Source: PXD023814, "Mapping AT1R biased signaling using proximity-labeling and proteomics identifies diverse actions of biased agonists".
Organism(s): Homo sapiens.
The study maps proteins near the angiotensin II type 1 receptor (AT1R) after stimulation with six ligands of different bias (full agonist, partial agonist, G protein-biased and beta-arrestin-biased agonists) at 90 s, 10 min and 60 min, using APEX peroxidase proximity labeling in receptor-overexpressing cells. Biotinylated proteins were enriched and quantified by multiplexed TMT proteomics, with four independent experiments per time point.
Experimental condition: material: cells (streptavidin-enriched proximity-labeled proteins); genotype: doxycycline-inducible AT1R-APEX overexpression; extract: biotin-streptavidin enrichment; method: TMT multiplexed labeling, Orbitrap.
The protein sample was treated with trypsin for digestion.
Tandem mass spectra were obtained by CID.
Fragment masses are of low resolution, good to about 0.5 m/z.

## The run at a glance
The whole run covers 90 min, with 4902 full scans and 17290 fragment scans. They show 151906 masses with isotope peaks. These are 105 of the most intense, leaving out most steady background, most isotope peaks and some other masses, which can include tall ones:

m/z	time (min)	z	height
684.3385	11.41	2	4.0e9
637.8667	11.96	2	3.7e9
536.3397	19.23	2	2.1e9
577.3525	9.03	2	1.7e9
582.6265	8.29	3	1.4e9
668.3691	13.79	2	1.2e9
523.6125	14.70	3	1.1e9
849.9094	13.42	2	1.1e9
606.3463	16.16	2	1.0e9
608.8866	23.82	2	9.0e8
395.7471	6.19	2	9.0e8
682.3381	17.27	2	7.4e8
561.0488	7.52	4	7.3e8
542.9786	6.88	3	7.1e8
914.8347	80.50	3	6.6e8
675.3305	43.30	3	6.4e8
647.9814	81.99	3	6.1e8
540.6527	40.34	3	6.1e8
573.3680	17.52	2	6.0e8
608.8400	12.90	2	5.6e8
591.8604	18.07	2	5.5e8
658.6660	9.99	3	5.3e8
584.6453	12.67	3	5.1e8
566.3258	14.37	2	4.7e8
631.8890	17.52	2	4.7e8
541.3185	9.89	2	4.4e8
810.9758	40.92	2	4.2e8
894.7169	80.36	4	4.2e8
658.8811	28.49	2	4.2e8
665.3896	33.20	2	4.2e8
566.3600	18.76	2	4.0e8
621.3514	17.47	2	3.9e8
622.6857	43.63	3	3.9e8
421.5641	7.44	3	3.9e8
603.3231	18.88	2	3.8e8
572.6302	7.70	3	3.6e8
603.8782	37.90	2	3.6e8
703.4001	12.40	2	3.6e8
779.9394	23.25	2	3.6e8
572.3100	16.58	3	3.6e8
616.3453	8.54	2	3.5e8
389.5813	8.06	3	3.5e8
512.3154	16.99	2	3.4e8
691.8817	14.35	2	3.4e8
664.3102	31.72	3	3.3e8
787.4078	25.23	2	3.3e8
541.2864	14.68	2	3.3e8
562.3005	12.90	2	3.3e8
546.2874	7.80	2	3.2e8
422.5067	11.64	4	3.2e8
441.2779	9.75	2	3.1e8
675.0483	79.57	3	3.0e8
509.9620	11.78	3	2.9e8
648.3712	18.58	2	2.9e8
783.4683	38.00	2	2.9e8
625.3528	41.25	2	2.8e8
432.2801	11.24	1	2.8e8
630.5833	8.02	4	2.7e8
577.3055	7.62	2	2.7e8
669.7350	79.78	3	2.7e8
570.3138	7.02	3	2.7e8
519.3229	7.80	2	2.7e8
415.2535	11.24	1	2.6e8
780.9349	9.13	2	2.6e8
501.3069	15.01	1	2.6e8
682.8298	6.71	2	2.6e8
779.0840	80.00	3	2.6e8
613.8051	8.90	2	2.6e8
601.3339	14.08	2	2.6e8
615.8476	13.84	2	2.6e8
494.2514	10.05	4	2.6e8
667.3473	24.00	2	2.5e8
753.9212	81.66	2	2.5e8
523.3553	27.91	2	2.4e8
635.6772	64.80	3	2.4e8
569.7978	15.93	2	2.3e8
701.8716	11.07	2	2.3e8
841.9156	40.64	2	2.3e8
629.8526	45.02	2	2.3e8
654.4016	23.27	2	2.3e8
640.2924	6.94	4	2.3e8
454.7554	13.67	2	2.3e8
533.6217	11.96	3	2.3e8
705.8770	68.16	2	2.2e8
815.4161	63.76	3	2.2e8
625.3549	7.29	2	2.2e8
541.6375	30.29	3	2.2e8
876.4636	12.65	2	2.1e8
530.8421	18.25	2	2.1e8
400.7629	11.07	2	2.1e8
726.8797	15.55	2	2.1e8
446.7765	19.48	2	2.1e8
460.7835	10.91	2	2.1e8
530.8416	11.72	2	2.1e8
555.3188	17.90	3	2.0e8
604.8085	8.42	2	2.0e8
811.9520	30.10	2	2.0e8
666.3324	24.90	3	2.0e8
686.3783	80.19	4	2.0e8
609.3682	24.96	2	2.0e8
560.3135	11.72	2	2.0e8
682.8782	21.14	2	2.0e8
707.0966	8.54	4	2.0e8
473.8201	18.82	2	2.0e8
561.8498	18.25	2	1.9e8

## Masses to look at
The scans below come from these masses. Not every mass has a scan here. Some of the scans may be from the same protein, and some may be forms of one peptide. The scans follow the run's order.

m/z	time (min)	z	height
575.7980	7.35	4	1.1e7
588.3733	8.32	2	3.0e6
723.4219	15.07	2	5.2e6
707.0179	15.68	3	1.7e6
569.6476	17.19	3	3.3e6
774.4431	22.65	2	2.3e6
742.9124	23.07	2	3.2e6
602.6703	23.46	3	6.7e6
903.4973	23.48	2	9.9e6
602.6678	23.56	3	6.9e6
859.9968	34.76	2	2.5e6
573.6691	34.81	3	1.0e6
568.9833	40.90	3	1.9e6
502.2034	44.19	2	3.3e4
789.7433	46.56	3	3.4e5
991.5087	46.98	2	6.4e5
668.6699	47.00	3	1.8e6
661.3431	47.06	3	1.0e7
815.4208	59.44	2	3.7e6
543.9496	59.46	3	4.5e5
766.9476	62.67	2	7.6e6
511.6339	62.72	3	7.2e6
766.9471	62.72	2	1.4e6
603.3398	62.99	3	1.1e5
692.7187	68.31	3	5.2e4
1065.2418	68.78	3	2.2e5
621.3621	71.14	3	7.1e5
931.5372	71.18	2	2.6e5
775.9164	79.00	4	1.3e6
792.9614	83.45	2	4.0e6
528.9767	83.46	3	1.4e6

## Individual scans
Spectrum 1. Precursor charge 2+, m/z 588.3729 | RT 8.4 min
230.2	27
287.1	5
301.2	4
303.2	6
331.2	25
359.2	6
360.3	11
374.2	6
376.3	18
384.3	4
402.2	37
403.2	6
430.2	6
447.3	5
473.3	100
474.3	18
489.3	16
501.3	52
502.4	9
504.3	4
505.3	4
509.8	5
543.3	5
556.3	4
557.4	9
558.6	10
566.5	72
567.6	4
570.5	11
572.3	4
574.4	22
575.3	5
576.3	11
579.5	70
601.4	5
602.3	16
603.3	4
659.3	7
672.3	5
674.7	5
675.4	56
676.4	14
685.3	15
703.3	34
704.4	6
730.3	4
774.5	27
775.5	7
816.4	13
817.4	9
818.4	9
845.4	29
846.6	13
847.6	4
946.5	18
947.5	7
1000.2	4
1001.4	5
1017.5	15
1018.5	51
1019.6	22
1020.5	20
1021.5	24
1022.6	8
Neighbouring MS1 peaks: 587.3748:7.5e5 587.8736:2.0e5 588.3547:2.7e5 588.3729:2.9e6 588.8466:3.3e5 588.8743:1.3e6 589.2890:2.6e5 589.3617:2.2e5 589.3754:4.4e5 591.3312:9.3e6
Peptide call: (+229.16)-TAVTTPK(+229.16)
ID confidence: high, 99%
Protein: Active breakpoint cluster region-related protein (ABR, Q12979)
What each peak is: 303.2 [a1]; 331.2 [b1]; 359.2 [y1-NH3]; 374.2 [a2]; 376.3 [y1]; 384.3 [b2-H2O]; 402.2 [b2]; 403.2 [b2 13C]; 473.3 [y2 or a3]; 501.3 [b3]; 502.4 [b3 13C]; 556.3 [y3-H2O]; 557.4 [y3-NH3]; 574.4 [y3]; 575.3 [y3 13C]; 579.5 [p-H2O++]; 602.3 [b4]; 603.3 [b4 13C]; 675.4 [y4]; 676.4 [y4 13C]; 685.3 [b5-H2O]; 703.3 [b5]; 704.4 [b5 13C]; 774.5 [y5]; 775.5 [y5 13C]; 845.4 [y6]; 846.6 [y6 13C]

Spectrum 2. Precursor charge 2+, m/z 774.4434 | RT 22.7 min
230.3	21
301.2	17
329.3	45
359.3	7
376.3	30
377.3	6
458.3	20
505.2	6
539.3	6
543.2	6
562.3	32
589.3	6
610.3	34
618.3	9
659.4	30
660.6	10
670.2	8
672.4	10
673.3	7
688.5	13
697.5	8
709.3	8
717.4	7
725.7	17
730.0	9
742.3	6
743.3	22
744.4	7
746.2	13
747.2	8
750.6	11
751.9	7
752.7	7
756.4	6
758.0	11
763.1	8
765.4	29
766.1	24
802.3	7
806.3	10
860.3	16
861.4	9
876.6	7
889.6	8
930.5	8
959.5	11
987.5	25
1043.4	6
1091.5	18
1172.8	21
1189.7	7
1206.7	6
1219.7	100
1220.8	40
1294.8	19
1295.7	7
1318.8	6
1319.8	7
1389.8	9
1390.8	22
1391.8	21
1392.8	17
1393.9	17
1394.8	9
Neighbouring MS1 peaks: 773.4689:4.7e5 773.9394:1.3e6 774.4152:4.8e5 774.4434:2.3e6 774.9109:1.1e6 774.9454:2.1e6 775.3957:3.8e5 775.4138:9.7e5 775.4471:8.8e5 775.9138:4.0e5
Peptide call: (+229.16)-VPYVNSPGEK(+229.16)
ID confidence: high, 99%
Protein: Prickle-like protein 1 (PRICKLE1, Q96MT3) (or a close relative)
What each peak is: 301.2 [a1]; 329.3 [b1]; 359.3 [y1-NH3]; 376.3 [y1]; 377.3 [y1 13C]; 505.2 [y2]; 562.3 [y3]; 589.3 [b3]; 610.3 [y9++]; 659.4 [y4]; 670.2 [b4-H2O]; 688.5 [b4]; 746.2 [y5]; 747.2 [y5 13C]; 765.4 [p-H2O++]; 802.3 [b5]; 860.3 [y6]; 861.4 [y6 13C]; 889.6 [b6]; 959.5 [y7]; 1043.4 [b8]; 1172.8 [b9]; 1219.7 [y9]; 1220.8 [y9 13C]

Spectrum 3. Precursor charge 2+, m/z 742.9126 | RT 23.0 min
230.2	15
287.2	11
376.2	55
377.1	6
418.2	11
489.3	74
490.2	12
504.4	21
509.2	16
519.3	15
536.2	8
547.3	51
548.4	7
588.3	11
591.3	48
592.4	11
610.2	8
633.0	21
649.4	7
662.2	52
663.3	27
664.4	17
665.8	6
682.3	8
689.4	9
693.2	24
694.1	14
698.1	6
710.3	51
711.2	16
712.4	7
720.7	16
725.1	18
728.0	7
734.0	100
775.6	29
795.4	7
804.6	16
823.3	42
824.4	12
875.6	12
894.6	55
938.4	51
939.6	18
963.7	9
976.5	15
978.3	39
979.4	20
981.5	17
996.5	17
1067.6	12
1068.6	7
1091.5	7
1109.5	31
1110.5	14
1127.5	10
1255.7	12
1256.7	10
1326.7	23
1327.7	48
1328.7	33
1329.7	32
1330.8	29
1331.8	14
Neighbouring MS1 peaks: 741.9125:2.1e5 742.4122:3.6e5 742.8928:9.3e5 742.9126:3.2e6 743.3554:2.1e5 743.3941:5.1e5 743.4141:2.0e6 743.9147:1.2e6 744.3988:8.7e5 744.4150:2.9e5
Peptide call: (+229.16)-GMEYLASQK(+229.16)
ID confidence: high, 99%
Protein: Fibroblast growth factor receptor 2 (FGFR2, P21802) (or a close relative)
What each peak is: 287.2 [b1]; 376.2 [y1]; 377.1 [y1 13C]; 418.2 [b2]; 504.4 [y2]; 519.3 [a3]; 547.3 [b3]; 548.4 [b3 13C]; 591.3 [y3]; 592.4 [y3 13C]; 662.2 [y4]; 663.3 [y4 13C]; 682.3 [a4]; 710.3 [b4]; 711.2 [b4 13C]; 734.0 [p-H2O++]; 775.6 [y5]; 795.4 [a5]; 823.3 [b5]; 824.4 [b5 13C]; 894.6 [b6]; 938.4 [y6]; 939.6 [y6 13C]; 981.5 [b7]; 1067.6 [y7]; 1068.6 [y7 13C]; 1091.5 [b8-H2O]; 1109.5 [b8]; 1110.5 [b8 13C]

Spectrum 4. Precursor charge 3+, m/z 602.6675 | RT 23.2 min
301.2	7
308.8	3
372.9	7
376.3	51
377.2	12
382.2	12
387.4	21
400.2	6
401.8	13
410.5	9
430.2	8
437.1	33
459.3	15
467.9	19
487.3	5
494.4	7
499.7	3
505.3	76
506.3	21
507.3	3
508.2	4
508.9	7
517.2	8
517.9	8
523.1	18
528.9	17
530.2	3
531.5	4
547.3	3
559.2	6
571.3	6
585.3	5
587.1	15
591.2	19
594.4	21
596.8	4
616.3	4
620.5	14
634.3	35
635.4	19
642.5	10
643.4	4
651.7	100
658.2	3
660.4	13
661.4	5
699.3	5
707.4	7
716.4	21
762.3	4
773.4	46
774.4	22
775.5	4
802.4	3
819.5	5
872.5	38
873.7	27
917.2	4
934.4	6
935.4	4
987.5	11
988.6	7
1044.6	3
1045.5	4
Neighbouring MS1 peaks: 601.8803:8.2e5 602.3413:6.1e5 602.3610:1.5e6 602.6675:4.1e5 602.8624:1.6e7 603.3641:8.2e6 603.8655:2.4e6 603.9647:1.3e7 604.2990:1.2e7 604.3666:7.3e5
Peptide call: (+229.16)-TSELIVDGQEEK(+229.16)
ID confidence: high, 99%
Protein: Sodium-dependent neutral amino acid transporter B(0)AT2 (SLC6A15, Q9H2J7)
What each peak is: 376.3 [y1]; 377.2 [y1 13C]; 400.2 [b2-H2O]; 437.1 [b6++]; 467.9 [y6++]; 487.3 [y2-H2O]; 494.4 [b7++]; 505.3 [y2]; 506.3 [y2 13C]; 517.2 [y7++]; 523.1 [b8++]; 547.3 [b3]; 587.1 [b9++]; 616.3 [y3-H2O]; 634.3 [y3]; 635.4 [y3 13C]; 642.5 [b10-H2O++]; 651.7 [b10++]; 660.4 [b4]; 661.4 [b4 13C]; 762.3 [y4]; 773.4 [b5]; 774.4 [b5 13C]; 819.5 [y5]; 872.5 [b6]; 934.4 [y6]; 935.4 [y6 13C]; 987.5 [b7]; 988.6 [b7 13C]; 1044.6 [b8]

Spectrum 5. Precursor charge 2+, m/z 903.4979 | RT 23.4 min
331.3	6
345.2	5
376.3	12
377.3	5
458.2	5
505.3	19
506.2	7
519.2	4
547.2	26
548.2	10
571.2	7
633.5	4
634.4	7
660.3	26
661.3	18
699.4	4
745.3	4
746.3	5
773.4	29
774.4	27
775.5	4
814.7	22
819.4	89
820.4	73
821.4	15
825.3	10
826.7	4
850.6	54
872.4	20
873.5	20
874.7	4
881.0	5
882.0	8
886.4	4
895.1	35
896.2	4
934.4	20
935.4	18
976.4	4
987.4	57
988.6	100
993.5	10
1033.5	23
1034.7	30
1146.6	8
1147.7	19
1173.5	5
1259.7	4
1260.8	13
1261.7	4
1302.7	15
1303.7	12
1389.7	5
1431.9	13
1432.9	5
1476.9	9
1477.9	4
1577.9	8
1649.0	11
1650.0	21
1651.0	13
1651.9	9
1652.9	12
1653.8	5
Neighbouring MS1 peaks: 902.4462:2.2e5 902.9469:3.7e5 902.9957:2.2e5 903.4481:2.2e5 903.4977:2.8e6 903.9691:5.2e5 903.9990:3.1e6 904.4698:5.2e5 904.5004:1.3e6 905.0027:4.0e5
The same neutral mass as scan 4, in a different charge state and at about the same time. Shared peaks include scan 4's b5, b6, b7, y1, y2, y3, y5 and y6.
Peptide call: (+229.16)-TSELIVDGQEEK(+229.16)
ID confidence: high, 99%
Protein: Sodium-dependent neutral amino acid transporter B(0)AT2 (SLC6A15, Q9H2J7)
What each peak is: 331.3 [b1]; 376.3 [y1]; 505.3 [y2]; 506.2 [y2 13C]; 519.2 [a3]; 547.2 [b3]; 548.2 [b3 13C]; 634.4 [y3]; 660.3 [b4]; 773.4 [b5]; 819.4 [y5]; 872.4 [b6]; 934.4 [y6]; 987.4 [b7]; 1033.5 [y7]; 1146.6 [y8]; 1259.7 [y9]

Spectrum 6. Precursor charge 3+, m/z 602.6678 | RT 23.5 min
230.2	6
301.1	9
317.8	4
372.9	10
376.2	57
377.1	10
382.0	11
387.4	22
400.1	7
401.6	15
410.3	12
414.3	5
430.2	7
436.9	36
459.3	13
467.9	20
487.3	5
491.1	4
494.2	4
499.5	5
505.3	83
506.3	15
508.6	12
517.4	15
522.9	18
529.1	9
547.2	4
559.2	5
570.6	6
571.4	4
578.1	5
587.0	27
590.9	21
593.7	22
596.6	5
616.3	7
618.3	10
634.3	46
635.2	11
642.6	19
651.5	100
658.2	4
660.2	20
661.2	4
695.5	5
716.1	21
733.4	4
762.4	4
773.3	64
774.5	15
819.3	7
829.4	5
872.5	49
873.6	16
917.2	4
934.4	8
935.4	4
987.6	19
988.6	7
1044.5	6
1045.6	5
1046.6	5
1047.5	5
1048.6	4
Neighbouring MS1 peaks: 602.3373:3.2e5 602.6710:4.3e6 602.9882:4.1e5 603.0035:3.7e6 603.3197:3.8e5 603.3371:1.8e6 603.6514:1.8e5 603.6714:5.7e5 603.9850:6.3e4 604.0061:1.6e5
The same neutral mass as scan 5, at another charge and at about the same time. The peaks in common include scan 5's b5, b6, b7, y1, y2, y3, y5 and y6.
Peptide call: (+229.16)-TSELIVDGQEEK(+229.16)
ID confidence: high, 99%
Protein: Sodium-dependent neutral amino acid transporter B(0)AT2 (SLC6A15, Q9H2J7)
What each peak is: 317.8 [y3++]; 376.2 [y1]; 377.1 [y1 13C]; 387.4 [b5++]; 400.1 [b2-H2O]; 410.3 [y5++]; 436.9 [b6++]; 467.9 [y6++]; 487.3 [y2-H2O]; 494.2 [b7++]; 505.3 [y2]; 506.3 [y2 13C]; 517.4 [y7++]; 522.9 [b8++]; 529.1 [b3-H2O]; 547.2 [b3]; 587.0 [b9++]; 616.3 [y3-H2O]; 634.3 [y3]; 635.2 [y3 13C]; 642.6 [b10-H2O++]; 651.5 [b10++]; 660.2 [b4]; 661.2 [b4 13C]; 716.1 [b11++]; 762.4 [y4]; 773.3 [b5]; 774.5 [b5 13C]; 819.3 [y5]; 872.5 [b6]; 873.6 [b6 13C]; 934.4 [y6]; 935.4 [y6 13C]; 987.6 [b7]; 988.6 [b7 13C]; 1044.5 [b8]; 1045.6 [b8 13C]

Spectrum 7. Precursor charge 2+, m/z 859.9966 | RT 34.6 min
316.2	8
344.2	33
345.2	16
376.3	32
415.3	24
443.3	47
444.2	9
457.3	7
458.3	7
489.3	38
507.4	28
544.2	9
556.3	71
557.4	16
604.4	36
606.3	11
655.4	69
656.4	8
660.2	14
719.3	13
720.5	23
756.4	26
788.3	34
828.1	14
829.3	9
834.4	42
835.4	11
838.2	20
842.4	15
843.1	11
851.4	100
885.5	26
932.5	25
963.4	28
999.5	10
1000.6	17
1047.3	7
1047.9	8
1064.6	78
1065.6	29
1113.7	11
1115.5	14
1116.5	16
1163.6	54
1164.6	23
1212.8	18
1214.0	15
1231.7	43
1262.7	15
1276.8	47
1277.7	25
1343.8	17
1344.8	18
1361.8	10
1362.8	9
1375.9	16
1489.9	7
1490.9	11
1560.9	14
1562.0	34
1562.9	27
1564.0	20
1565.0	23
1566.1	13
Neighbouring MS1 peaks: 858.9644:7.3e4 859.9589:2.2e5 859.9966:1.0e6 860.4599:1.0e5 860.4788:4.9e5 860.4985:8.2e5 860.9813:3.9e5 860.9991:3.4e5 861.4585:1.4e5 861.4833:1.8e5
Peptide call: (+229.16)-NVLVTENNVMK(+229.16)
ID confidence: high, 99%
Protein: Fibroblast growth factor receptor 2 (FGFR2, P21802)
What each peak is: 316.2 [a1]; 344.2 [b1]; 376.3 [y1]; 415.3 [a2]; 443.3 [b2]; 444.2 [b2 13C]; 489.3 [y2-H2O]; 507.4 [y2]; 556.3 [b3]; 557.4 [b3 13C]; 606.3 [y3]; 655.4 [b4]; 656.4 [b4 13C]; 720.5 [y4]; 756.4 [b5]; 834.4 [y5]; 835.4 [y5 13C]; 851.4 [p-H2O++]; 885.5 [b6]; 963.4 [y6]; 999.5 [b7]; 1064.6 [y7]; 1065.6 [y7 13C]; 1113.7 [b8]; 1163.6 [y8]; 1164.6 [y8 13C]; 1212.8 [b9]; 1276.8 [y9]; 1277.7 [y9 13C]; 1343.8 [b10]; 1344.8 [b10 13C]; 1375.9 [y10]

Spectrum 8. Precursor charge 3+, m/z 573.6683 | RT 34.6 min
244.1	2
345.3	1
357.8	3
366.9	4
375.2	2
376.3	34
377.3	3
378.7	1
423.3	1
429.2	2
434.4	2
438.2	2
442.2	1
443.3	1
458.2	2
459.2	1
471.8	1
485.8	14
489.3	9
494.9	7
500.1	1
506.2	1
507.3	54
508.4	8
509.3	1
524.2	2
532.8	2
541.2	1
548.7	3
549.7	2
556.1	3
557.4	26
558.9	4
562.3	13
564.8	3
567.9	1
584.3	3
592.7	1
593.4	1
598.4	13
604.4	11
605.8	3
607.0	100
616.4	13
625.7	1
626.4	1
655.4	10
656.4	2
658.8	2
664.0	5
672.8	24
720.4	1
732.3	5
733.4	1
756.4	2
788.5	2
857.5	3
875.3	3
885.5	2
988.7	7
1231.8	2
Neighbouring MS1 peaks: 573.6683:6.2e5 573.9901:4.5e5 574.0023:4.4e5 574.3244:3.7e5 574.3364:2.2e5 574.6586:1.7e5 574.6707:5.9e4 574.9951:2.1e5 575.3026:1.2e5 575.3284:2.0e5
Same neutral mass as scan 7, in a different charge state and at about the same time. The peaks in common include scan 7's b4, b5, y1 and y2.
Peptide call: (+229.16)-NVLVTENNVMK(+229.16)
ID confidence: high, 99%
Protein: Fibroblast growth factor receptor 2 (FGFR2, P21802)
What each peak is: 376.3 [y1]; 377.3 [y1 13C]; 434.4 [b6-H2O++]; 489.3 [y2-H2O]; 507.3 [y2]; 508.4 [y2 13C]; 557.4 [b8++]; 607.0 [b9++]; 655.4 [b4]; 656.4 [b4 13C]; 672.8 [b10++]; 756.4 [b5]

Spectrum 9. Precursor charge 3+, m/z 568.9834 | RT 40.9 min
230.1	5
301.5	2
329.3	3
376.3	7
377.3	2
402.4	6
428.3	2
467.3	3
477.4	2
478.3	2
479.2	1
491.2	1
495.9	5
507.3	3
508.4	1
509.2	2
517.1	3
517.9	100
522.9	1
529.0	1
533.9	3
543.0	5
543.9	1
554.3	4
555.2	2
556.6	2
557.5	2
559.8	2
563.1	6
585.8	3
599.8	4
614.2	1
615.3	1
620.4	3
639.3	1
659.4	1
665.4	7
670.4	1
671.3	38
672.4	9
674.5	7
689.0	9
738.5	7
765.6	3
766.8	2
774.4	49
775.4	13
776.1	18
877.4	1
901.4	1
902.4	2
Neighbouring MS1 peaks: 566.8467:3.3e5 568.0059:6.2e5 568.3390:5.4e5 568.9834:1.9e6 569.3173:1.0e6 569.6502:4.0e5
Peptide call: unknown

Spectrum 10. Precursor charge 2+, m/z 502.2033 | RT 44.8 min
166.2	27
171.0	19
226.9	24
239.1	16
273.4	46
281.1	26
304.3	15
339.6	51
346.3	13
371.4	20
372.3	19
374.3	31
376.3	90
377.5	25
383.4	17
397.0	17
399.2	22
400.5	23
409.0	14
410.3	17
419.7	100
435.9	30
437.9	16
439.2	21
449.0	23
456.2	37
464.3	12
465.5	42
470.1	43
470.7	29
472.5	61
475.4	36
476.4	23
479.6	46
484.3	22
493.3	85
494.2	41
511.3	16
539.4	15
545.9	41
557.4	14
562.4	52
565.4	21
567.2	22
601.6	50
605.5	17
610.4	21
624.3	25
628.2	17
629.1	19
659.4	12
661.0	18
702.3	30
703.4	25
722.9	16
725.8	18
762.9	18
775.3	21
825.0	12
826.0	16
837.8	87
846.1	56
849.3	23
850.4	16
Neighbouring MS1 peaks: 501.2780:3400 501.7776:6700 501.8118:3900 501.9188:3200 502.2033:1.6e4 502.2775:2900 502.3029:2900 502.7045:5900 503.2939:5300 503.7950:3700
Peptide call: unassigned

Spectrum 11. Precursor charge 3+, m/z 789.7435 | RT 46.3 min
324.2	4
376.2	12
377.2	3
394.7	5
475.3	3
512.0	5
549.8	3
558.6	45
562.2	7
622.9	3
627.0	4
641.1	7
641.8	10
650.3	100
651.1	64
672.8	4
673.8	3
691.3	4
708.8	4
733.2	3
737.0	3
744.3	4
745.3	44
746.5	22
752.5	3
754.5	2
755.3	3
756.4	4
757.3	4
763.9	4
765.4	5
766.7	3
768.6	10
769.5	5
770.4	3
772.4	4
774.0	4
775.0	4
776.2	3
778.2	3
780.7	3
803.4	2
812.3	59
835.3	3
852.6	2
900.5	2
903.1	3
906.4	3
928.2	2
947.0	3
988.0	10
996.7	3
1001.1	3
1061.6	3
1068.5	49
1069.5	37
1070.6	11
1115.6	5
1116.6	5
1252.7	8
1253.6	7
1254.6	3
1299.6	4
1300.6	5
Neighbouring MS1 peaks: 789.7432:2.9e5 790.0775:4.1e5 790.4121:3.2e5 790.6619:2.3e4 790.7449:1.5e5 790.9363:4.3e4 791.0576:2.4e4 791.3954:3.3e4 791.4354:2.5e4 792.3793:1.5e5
Peptide call: (+229.16)-LEC(+57.02)LPPEPSPDDPESVK(+229.16)
ID confidence: high, 99%
Protein: FAS-associated factor 2 (FAF2, Q96CS3)
What each peak is: 376.2 [y1]; 377.2 [y1 13C]; 475.3 [y2]; 558.6 [y8++]; 562.2 [y3]; 641.8 [y10-NH3++ or y10-H2O++]; 650.3 [y10++]; 691.3 [y4]; 745.3 [b4]; 812.3 [y13++]; 947.0 [b15++]; 1068.5 [b7]; 1069.5 [b7 13C]; 1115.6 [y8]; 1252.7 [b9]; 1253.6 [b9 13C]; 1299.6 [y10]

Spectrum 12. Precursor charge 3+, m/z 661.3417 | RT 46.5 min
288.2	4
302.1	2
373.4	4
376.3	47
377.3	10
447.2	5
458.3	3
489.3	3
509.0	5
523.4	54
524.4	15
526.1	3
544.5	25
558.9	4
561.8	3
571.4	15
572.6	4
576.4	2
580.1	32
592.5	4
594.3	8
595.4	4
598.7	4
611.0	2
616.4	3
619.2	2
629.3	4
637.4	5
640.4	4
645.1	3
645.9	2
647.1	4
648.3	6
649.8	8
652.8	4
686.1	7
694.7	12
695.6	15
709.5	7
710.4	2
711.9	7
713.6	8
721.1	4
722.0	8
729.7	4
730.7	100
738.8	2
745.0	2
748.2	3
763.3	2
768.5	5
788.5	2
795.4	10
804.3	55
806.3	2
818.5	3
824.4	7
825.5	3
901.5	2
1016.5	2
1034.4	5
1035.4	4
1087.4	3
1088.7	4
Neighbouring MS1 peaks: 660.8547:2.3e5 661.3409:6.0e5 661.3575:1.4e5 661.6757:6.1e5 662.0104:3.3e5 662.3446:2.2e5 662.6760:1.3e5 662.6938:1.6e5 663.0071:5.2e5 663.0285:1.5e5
Peptide call: (+229.16)-DLLSNEDAADDAFK(+229.16)
ID confidence: high, 99%
Protein: Sodium-dependent neutral amino acid transporter B(0)AT2 (SLC6A15, Q9H2J7)
What each peak is: 376.3 [y1]; 377.3 [y1 13C]; 458.3 [b2]; 523.4 [y2]; 524.4 [y2 13C]; 544.5 [b8++]; 571.4 [b3]; 572.6 [b3 13C]; 576.4 [y3-H2O]; 580.1 [b9++]; 594.3 [y3]; 595.4 [y3 13C]; 637.4 [b10++]; 694.7 [b11++]; 709.5 [y4]; 710.4 [y4 13C]; 730.7 [b12++]; 804.3 [b13++]; 824.4 [y5]; 825.5 [y5 13C]; 901.5 [b6]; 1016.5 [b7]

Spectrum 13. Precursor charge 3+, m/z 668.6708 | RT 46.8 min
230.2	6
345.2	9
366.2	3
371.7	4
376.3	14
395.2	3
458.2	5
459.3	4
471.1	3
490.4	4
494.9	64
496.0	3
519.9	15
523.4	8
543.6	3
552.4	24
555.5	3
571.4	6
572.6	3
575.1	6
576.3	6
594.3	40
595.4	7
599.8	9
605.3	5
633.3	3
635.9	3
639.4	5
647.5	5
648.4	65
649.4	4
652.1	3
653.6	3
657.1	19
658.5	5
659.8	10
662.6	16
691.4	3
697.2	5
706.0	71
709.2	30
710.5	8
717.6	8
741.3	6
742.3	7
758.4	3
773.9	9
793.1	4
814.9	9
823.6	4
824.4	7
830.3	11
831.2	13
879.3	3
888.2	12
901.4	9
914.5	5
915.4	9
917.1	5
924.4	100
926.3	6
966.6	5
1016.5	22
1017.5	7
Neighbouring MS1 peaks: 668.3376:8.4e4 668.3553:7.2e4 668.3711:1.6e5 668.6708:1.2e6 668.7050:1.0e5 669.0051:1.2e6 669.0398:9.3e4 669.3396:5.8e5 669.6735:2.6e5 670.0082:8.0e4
Peptide call: no reliable match

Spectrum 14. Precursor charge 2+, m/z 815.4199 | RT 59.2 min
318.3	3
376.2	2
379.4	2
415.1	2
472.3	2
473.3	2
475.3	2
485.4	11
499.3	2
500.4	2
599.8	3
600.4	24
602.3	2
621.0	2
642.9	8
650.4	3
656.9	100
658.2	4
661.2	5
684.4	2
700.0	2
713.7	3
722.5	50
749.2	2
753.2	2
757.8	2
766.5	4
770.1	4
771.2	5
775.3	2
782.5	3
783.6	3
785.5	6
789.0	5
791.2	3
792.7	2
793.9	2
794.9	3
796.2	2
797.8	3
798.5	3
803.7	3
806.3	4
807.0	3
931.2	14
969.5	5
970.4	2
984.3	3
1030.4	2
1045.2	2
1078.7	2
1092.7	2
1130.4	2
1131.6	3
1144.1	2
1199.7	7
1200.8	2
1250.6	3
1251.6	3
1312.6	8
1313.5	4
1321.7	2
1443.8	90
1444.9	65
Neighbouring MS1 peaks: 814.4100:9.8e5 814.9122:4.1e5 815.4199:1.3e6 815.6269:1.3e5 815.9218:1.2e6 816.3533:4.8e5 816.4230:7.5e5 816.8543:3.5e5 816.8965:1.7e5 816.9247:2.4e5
Peptide call: (+229.16)-LEQGQAIDDLMPA
ID confidence: high, 99%
Protein: Creatine kinase B-type (CKB, P12277)
What each peak is: 318.3 [y3]; 472.3 [b2]; 600.4 [b3]; 661.2 [y6]; 785.5 [b5]; 969.5 [b7]; 970.4 [b7 13C]; 1030.4 [y10]; 1199.7 [b9]; 1200.8 [b9 13C]; 1312.6 [b10]; 1313.5 [b10 13C]; 1443.8 [b11]; 1444.9 [b11 13C]

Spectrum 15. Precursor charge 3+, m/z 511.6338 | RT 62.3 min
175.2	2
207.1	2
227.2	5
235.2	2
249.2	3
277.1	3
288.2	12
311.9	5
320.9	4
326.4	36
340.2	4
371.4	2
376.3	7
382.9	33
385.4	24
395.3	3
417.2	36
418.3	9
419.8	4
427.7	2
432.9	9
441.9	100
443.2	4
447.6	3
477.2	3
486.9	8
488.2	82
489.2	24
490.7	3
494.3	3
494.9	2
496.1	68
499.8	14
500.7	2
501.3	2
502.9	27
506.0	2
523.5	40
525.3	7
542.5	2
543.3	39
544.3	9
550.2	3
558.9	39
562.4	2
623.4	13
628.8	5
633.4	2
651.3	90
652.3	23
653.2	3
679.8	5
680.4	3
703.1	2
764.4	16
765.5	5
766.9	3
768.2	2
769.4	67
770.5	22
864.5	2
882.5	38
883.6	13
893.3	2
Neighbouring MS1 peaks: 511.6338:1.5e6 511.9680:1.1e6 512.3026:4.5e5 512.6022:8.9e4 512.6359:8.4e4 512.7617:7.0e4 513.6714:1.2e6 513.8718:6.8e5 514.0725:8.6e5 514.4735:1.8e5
Peptide call: (+229.16)-VLTPELYAELR
ID confidence: high, 99%
Protein: Creatine kinase B-type (CKB, P12277)
What each peak is: 175.2 [y1]; 288.2 [y2]; 326.4 [y5++]; 382.9 [y6++]; 385.4 [b5++]; 417.2 [y3]; 418.3 [y3 13C]; 432.9 [b6-H2O++]; 441.9 [b6++]; 488.2 [y4]; 489.2 [y4 13C]; 496.1 [y8++]; 523.5 [b7++]; 525.3 [b3-H2O]; 543.3 [b3]; 544.3 [b3 13C]; 558.9 [b8++]; 623.4 [b9++]; 651.3 [y5]; 652.3 [y5 13C]; 764.4 [y6]; 765.5 [y6 13C]; 769.4 [b5]; 770.5 [b5 13C]; 882.5 [b6]; 883.6 [b6 13C]; 893.3 [y7]

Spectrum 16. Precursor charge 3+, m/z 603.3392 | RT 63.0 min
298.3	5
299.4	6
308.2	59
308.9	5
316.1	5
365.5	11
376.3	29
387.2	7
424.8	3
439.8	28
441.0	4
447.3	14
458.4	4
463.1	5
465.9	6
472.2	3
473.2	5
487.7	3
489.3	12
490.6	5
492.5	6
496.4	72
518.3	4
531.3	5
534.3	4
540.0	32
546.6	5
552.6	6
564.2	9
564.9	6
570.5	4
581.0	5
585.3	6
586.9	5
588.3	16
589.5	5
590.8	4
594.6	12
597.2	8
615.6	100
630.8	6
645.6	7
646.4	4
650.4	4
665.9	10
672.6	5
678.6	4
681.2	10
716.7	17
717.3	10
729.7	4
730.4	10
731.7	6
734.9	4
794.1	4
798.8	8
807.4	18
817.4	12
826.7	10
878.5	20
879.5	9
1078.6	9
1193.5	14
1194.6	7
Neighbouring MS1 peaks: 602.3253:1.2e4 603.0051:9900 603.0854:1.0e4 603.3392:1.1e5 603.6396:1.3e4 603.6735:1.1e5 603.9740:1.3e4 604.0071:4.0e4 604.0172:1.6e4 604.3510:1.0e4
Peptide call: (+229.16)-FMEGIALSDPAAK(+229.16)
ID confidence: high, 99%
Protein: Active breakpoint cluster region-related protein (ABR, Q12979)
What each peak is: 308.2 [y4++]; 376.3 [y1]; 439.8 [b6++]; 447.3 [y2]; 465.9 [y7++]; 496.4 [b7++]; 518.3 [y3]; 540.0 [b8++]; 588.3 [b9-H2O++]; 615.6 [y4]; 681.2 [b11++]; 717.3 [b12++]; 730.4 [y5]; 807.4 [b5]; 817.4 [y6]; 878.5 [b6]; 879.5 [b6 13C]; 1078.6 [b8]; 1193.5 [b9]; 1194.6 [b9 13C]

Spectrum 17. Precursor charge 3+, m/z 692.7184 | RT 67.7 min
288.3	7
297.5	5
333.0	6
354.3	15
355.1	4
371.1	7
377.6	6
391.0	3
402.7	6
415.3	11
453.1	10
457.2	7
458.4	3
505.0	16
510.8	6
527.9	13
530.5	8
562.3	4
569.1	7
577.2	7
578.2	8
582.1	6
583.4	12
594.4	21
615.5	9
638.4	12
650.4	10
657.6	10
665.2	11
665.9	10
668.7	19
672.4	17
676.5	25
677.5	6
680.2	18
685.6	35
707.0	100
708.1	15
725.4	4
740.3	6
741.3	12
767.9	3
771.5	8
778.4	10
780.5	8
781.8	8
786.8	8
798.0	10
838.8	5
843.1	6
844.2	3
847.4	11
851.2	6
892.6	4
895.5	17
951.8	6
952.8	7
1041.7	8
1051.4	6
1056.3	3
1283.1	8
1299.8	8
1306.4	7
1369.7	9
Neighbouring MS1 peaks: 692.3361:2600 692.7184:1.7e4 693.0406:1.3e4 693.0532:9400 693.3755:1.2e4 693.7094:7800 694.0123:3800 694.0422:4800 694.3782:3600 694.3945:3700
Peptide call: (+229.16)-NLHIPTMENGPELILR
ID confidence: fairly high, 95%
Protein: Branched-chain-amino-acid aminotransferase, mitochondrial (BCAT2, O15382)
What each peak is: 288.3 [y2]; 354.3 [b4++]; 402.7 [b5++]; 457.2 [b2]; 583.4 [b8++]; 594.4 [b3]; 668.7 [b10++]; 676.5 [y12-H2O++]; 685.6 [y12++]; 740.3 [y6]; 780.5 [y7-NH3]; 781.8 [b12++]; 951.8 [b15++]; 1369.7 [y12]

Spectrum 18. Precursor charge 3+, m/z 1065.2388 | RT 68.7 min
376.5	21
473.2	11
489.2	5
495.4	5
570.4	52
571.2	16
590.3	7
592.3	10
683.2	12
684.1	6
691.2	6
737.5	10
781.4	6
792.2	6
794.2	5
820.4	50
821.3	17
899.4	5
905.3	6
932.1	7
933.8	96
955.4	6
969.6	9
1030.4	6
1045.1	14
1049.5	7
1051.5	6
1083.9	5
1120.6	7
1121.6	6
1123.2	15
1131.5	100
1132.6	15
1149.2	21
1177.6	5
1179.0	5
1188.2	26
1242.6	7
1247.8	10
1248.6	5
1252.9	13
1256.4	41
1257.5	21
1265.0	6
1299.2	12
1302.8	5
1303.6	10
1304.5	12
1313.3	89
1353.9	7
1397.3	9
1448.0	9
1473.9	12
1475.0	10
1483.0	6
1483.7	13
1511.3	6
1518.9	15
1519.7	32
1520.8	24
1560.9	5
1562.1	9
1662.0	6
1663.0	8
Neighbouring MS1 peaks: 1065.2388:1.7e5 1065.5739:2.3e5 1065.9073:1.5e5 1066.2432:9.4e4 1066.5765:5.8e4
Peptide call: no confident match

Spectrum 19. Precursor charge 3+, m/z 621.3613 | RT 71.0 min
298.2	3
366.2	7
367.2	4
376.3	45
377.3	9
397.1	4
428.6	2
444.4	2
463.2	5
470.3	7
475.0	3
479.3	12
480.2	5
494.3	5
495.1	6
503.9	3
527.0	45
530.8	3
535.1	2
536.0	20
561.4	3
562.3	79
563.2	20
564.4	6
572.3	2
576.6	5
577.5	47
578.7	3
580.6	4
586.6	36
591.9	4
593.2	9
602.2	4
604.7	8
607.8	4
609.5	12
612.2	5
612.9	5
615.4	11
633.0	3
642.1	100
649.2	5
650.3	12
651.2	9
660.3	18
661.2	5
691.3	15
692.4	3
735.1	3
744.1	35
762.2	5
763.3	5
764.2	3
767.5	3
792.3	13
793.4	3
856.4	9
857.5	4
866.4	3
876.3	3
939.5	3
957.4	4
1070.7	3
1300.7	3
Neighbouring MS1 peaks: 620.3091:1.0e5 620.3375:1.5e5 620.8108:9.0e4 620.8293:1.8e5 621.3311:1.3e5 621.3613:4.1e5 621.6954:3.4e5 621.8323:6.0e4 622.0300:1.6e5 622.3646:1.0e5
Peptide call: (+229.16)-DTTLPVTLTEWK(+229.16)
ID confidence: high, 99%
Protein: DENN domain-containing protein 2C (DENND2C, Q68D51)
What each peak is: 376.3 [y1]; 377.3 [y1 13C]; 428.6 [b6++]; 479.3 [b7++]; 503.9 [y6++]; 527.0 [b8-H2O++]; 536.0 [b8++]; 562.3 [y2]; 563.2 [y2 13C]; 577.5 [b9-H2O++]; 586.6 [b9++]; 593.2 [y8-H2O++ or y8-NH3++]; 615.4 [p-H2O+++]; 642.1 [b10-H2O++]; 660.3 [b4]; 661.2 [b4 13C]; 691.3 [y3]; 692.4 [y3 13C]; 744.1 [b11++]; 792.3 [y4]; 793.4 [y4 13C]; 856.4 [b6]; 857.5 [b6 13C]; 939.5 [b7-H2O]; 957.4 [b7]; 1070.7 [b8]; 1300.7 [b10]

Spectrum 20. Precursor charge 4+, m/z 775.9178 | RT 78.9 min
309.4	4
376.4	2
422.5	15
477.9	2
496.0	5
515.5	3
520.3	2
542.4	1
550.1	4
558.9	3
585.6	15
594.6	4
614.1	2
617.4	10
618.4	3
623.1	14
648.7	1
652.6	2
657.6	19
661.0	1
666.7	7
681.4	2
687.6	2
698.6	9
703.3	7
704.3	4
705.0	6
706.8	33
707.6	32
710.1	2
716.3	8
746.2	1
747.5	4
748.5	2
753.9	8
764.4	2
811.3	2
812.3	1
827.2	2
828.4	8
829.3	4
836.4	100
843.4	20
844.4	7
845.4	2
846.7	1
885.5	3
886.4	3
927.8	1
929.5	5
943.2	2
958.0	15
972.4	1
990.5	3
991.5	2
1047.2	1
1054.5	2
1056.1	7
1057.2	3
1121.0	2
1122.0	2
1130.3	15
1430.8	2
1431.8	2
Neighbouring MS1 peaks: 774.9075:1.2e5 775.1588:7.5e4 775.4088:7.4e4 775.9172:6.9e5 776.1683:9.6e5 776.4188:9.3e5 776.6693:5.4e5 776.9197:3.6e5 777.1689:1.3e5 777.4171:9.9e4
Peptide call: (+229.16)-VVGSMPTAGSAGSVPENLNLFPEPGSK(+229.16)
ID confidence: fairly high, 90%
Protein: Stromal membrane-associated protein 2 (SMAP2, Q8WU79)
What each peak is: 309.4 [y4++]; 422.5 [y6++]; 496.0 [y7++]; 617.4 [y4]; 618.4 [y4 13C]; 623.1 [b12++]; 657.6 [b13-H2O++]; 703.3 [b5]; 704.3 [b5 13C]; 706.8 [b14-H2O++]; 716.3 [b14++]; 836.4 [y13++]; 843.4 [y6]; 844.4 [y6 13C]; 885.5 [y14++]; 958.0 [y16++]; 990.5 [y7]; 991.5 [y7 13C]

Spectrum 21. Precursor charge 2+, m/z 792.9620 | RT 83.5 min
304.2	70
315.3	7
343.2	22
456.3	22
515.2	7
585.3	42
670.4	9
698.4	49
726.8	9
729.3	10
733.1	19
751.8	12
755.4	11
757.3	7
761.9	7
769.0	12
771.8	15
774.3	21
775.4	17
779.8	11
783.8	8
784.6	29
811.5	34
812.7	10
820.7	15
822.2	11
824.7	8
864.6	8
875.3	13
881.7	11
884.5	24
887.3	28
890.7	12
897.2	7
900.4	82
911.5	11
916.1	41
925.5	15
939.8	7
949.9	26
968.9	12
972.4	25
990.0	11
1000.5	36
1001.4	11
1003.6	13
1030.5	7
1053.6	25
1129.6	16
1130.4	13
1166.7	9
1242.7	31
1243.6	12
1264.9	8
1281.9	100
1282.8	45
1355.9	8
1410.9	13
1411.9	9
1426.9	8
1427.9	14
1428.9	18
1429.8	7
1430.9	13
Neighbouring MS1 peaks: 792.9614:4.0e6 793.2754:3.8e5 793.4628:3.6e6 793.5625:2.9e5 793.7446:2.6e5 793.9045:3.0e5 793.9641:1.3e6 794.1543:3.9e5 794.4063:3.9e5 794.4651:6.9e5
Peptide call: (+229.16)-LLELLNQLDER
ID confidence: high, 99%
Protein: Hepatocyte growth factor-regulated tyrosine kinase substrate (HGS, O14964)
What each peak is: 304.2 [y2]; 315.3 [a1]; 343.2 [b1]; 456.3 [b2]; 515.2 [y4-NH3]; 585.3 [b3]; 670.4 [a4]; 698.4 [b4]; 757.3 [y6-NH3]; 774.3 [y6]; 783.8 [p-H2O++]; 811.5 [b5]; 887.3 [y7]; 925.5 [b6]; 1000.5 [y8]; 1001.4 [y8 13C]; 1053.6 [b7]; 1129.6 [y9]; 1166.7 [b8]; 1242.7 [y10]; 1243.6 [y10 13C]; 1264.9 [b9-NH3]; 1281.9 [b9]; 1282.8 [b9 13C]; 1410.9 [b10]; 1411.9 [b10 13C]

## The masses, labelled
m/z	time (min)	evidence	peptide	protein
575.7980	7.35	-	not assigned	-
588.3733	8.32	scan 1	(+229.16)-TAVTTPK(+229.16)	ABR
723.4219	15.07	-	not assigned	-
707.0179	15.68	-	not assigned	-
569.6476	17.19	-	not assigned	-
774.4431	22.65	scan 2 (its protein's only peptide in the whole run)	(+229.16)-VPYVNSPGEK(+229.16)	PRICKLE1 (or a close relative) (rests on one peptide)
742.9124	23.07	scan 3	(+229.16)-GMEYLASQK(+229.16)	FGFR2 (or a close relative)
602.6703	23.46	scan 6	(+229.16)-TSELIVDGQEEK(+229.16)	SLC6A15
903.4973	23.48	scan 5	(+229.16)-TSELIVDGQEEK(+229.16)	SLC6A15
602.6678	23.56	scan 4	(+229.16)-TSELIVDGQEEK(+229.16)	SLC6A15
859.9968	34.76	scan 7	(+229.16)-NVLVTENNVMK(+229.16)	FGFR2
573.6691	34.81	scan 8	(+229.16)-NVLVTENNVMK(+229.16)	FGFR2
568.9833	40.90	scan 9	not assigned	-
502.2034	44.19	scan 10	not assigned	-
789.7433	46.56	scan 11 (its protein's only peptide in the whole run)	(+229.16)-LEC(+57.02)LPPEPSPDDPESVK(+229.16)	FAF2 (rests on one peptide)
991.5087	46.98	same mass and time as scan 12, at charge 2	(+229.16)-DLLSNEDAADDAFK(+229.16)	SLC6A15
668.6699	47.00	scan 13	not assigned	-
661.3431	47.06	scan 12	(+229.16)-DLLSNEDAADDAFK(+229.16)	SLC6A15
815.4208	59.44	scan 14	(+229.16)-LEQGQAIDDLMPA	CKB
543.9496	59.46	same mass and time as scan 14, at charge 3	(+229.16)-LEQGQAIDDLMPA	CKB
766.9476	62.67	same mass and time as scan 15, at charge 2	(+229.16)-VLTPELYAELR	CKB
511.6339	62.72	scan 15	(+229.16)-VLTPELYAELR	CKB
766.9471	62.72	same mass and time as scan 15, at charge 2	(+229.16)-VLTPELYAELR	CKB
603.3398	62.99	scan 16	(+229.16)-FMEGIALSDPAAK(+229.16)	ABR
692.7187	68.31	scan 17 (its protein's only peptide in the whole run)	(+229.16)-NLHIPTMENGPELILR	BCAT2 (rests on one peptide)
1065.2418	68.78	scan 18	not assigned	-
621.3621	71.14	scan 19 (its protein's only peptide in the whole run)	(+229.16)-DTTLPVTLTEWK(+229.16)	DENND2C (rests on one peptide)
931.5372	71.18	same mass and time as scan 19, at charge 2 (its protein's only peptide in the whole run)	(+229.16)-DTTLPVTLTEWK(+229.16)	DENND2C (rests on one peptide)
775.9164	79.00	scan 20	(+229.16)-VVGSMPTAGSAGSVPENLNLFPEPGSK(+229.16)	SMAP2
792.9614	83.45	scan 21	(+229.16)-LLELLNQLDER	HGS
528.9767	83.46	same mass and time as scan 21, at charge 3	(+229.16)-LLELLNQLDER	HGS

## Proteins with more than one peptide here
- Scans 1 and 16: 2 peptides of Active breakpoint cluster region-related protein (ABR, Q12979). These scans cover residues 290-296 and 741-753 of its 859 residues.
- Scans 3, 7 and 8: 2 peptides of Fibroblast growth factor receptor 2 (FGFR2, P21802). These scans cover residues 613-621 and 631-641 of its 821 residues. 1 of the peptides could also come from a close relative.
- Scans 4, 5, 6 and 12: 2 peptides of Sodium-dependent neutral amino acid transporter B(0)AT2 (SLC6A15, Q9H2J7). These scans cover residues 22-47 of its 730 residues.
- Scans 14 and 15: 2 peptides of Creatine kinase B-type (CKB, P12277). These scans cover residues 33-43 and 367-379 of its 381 residues.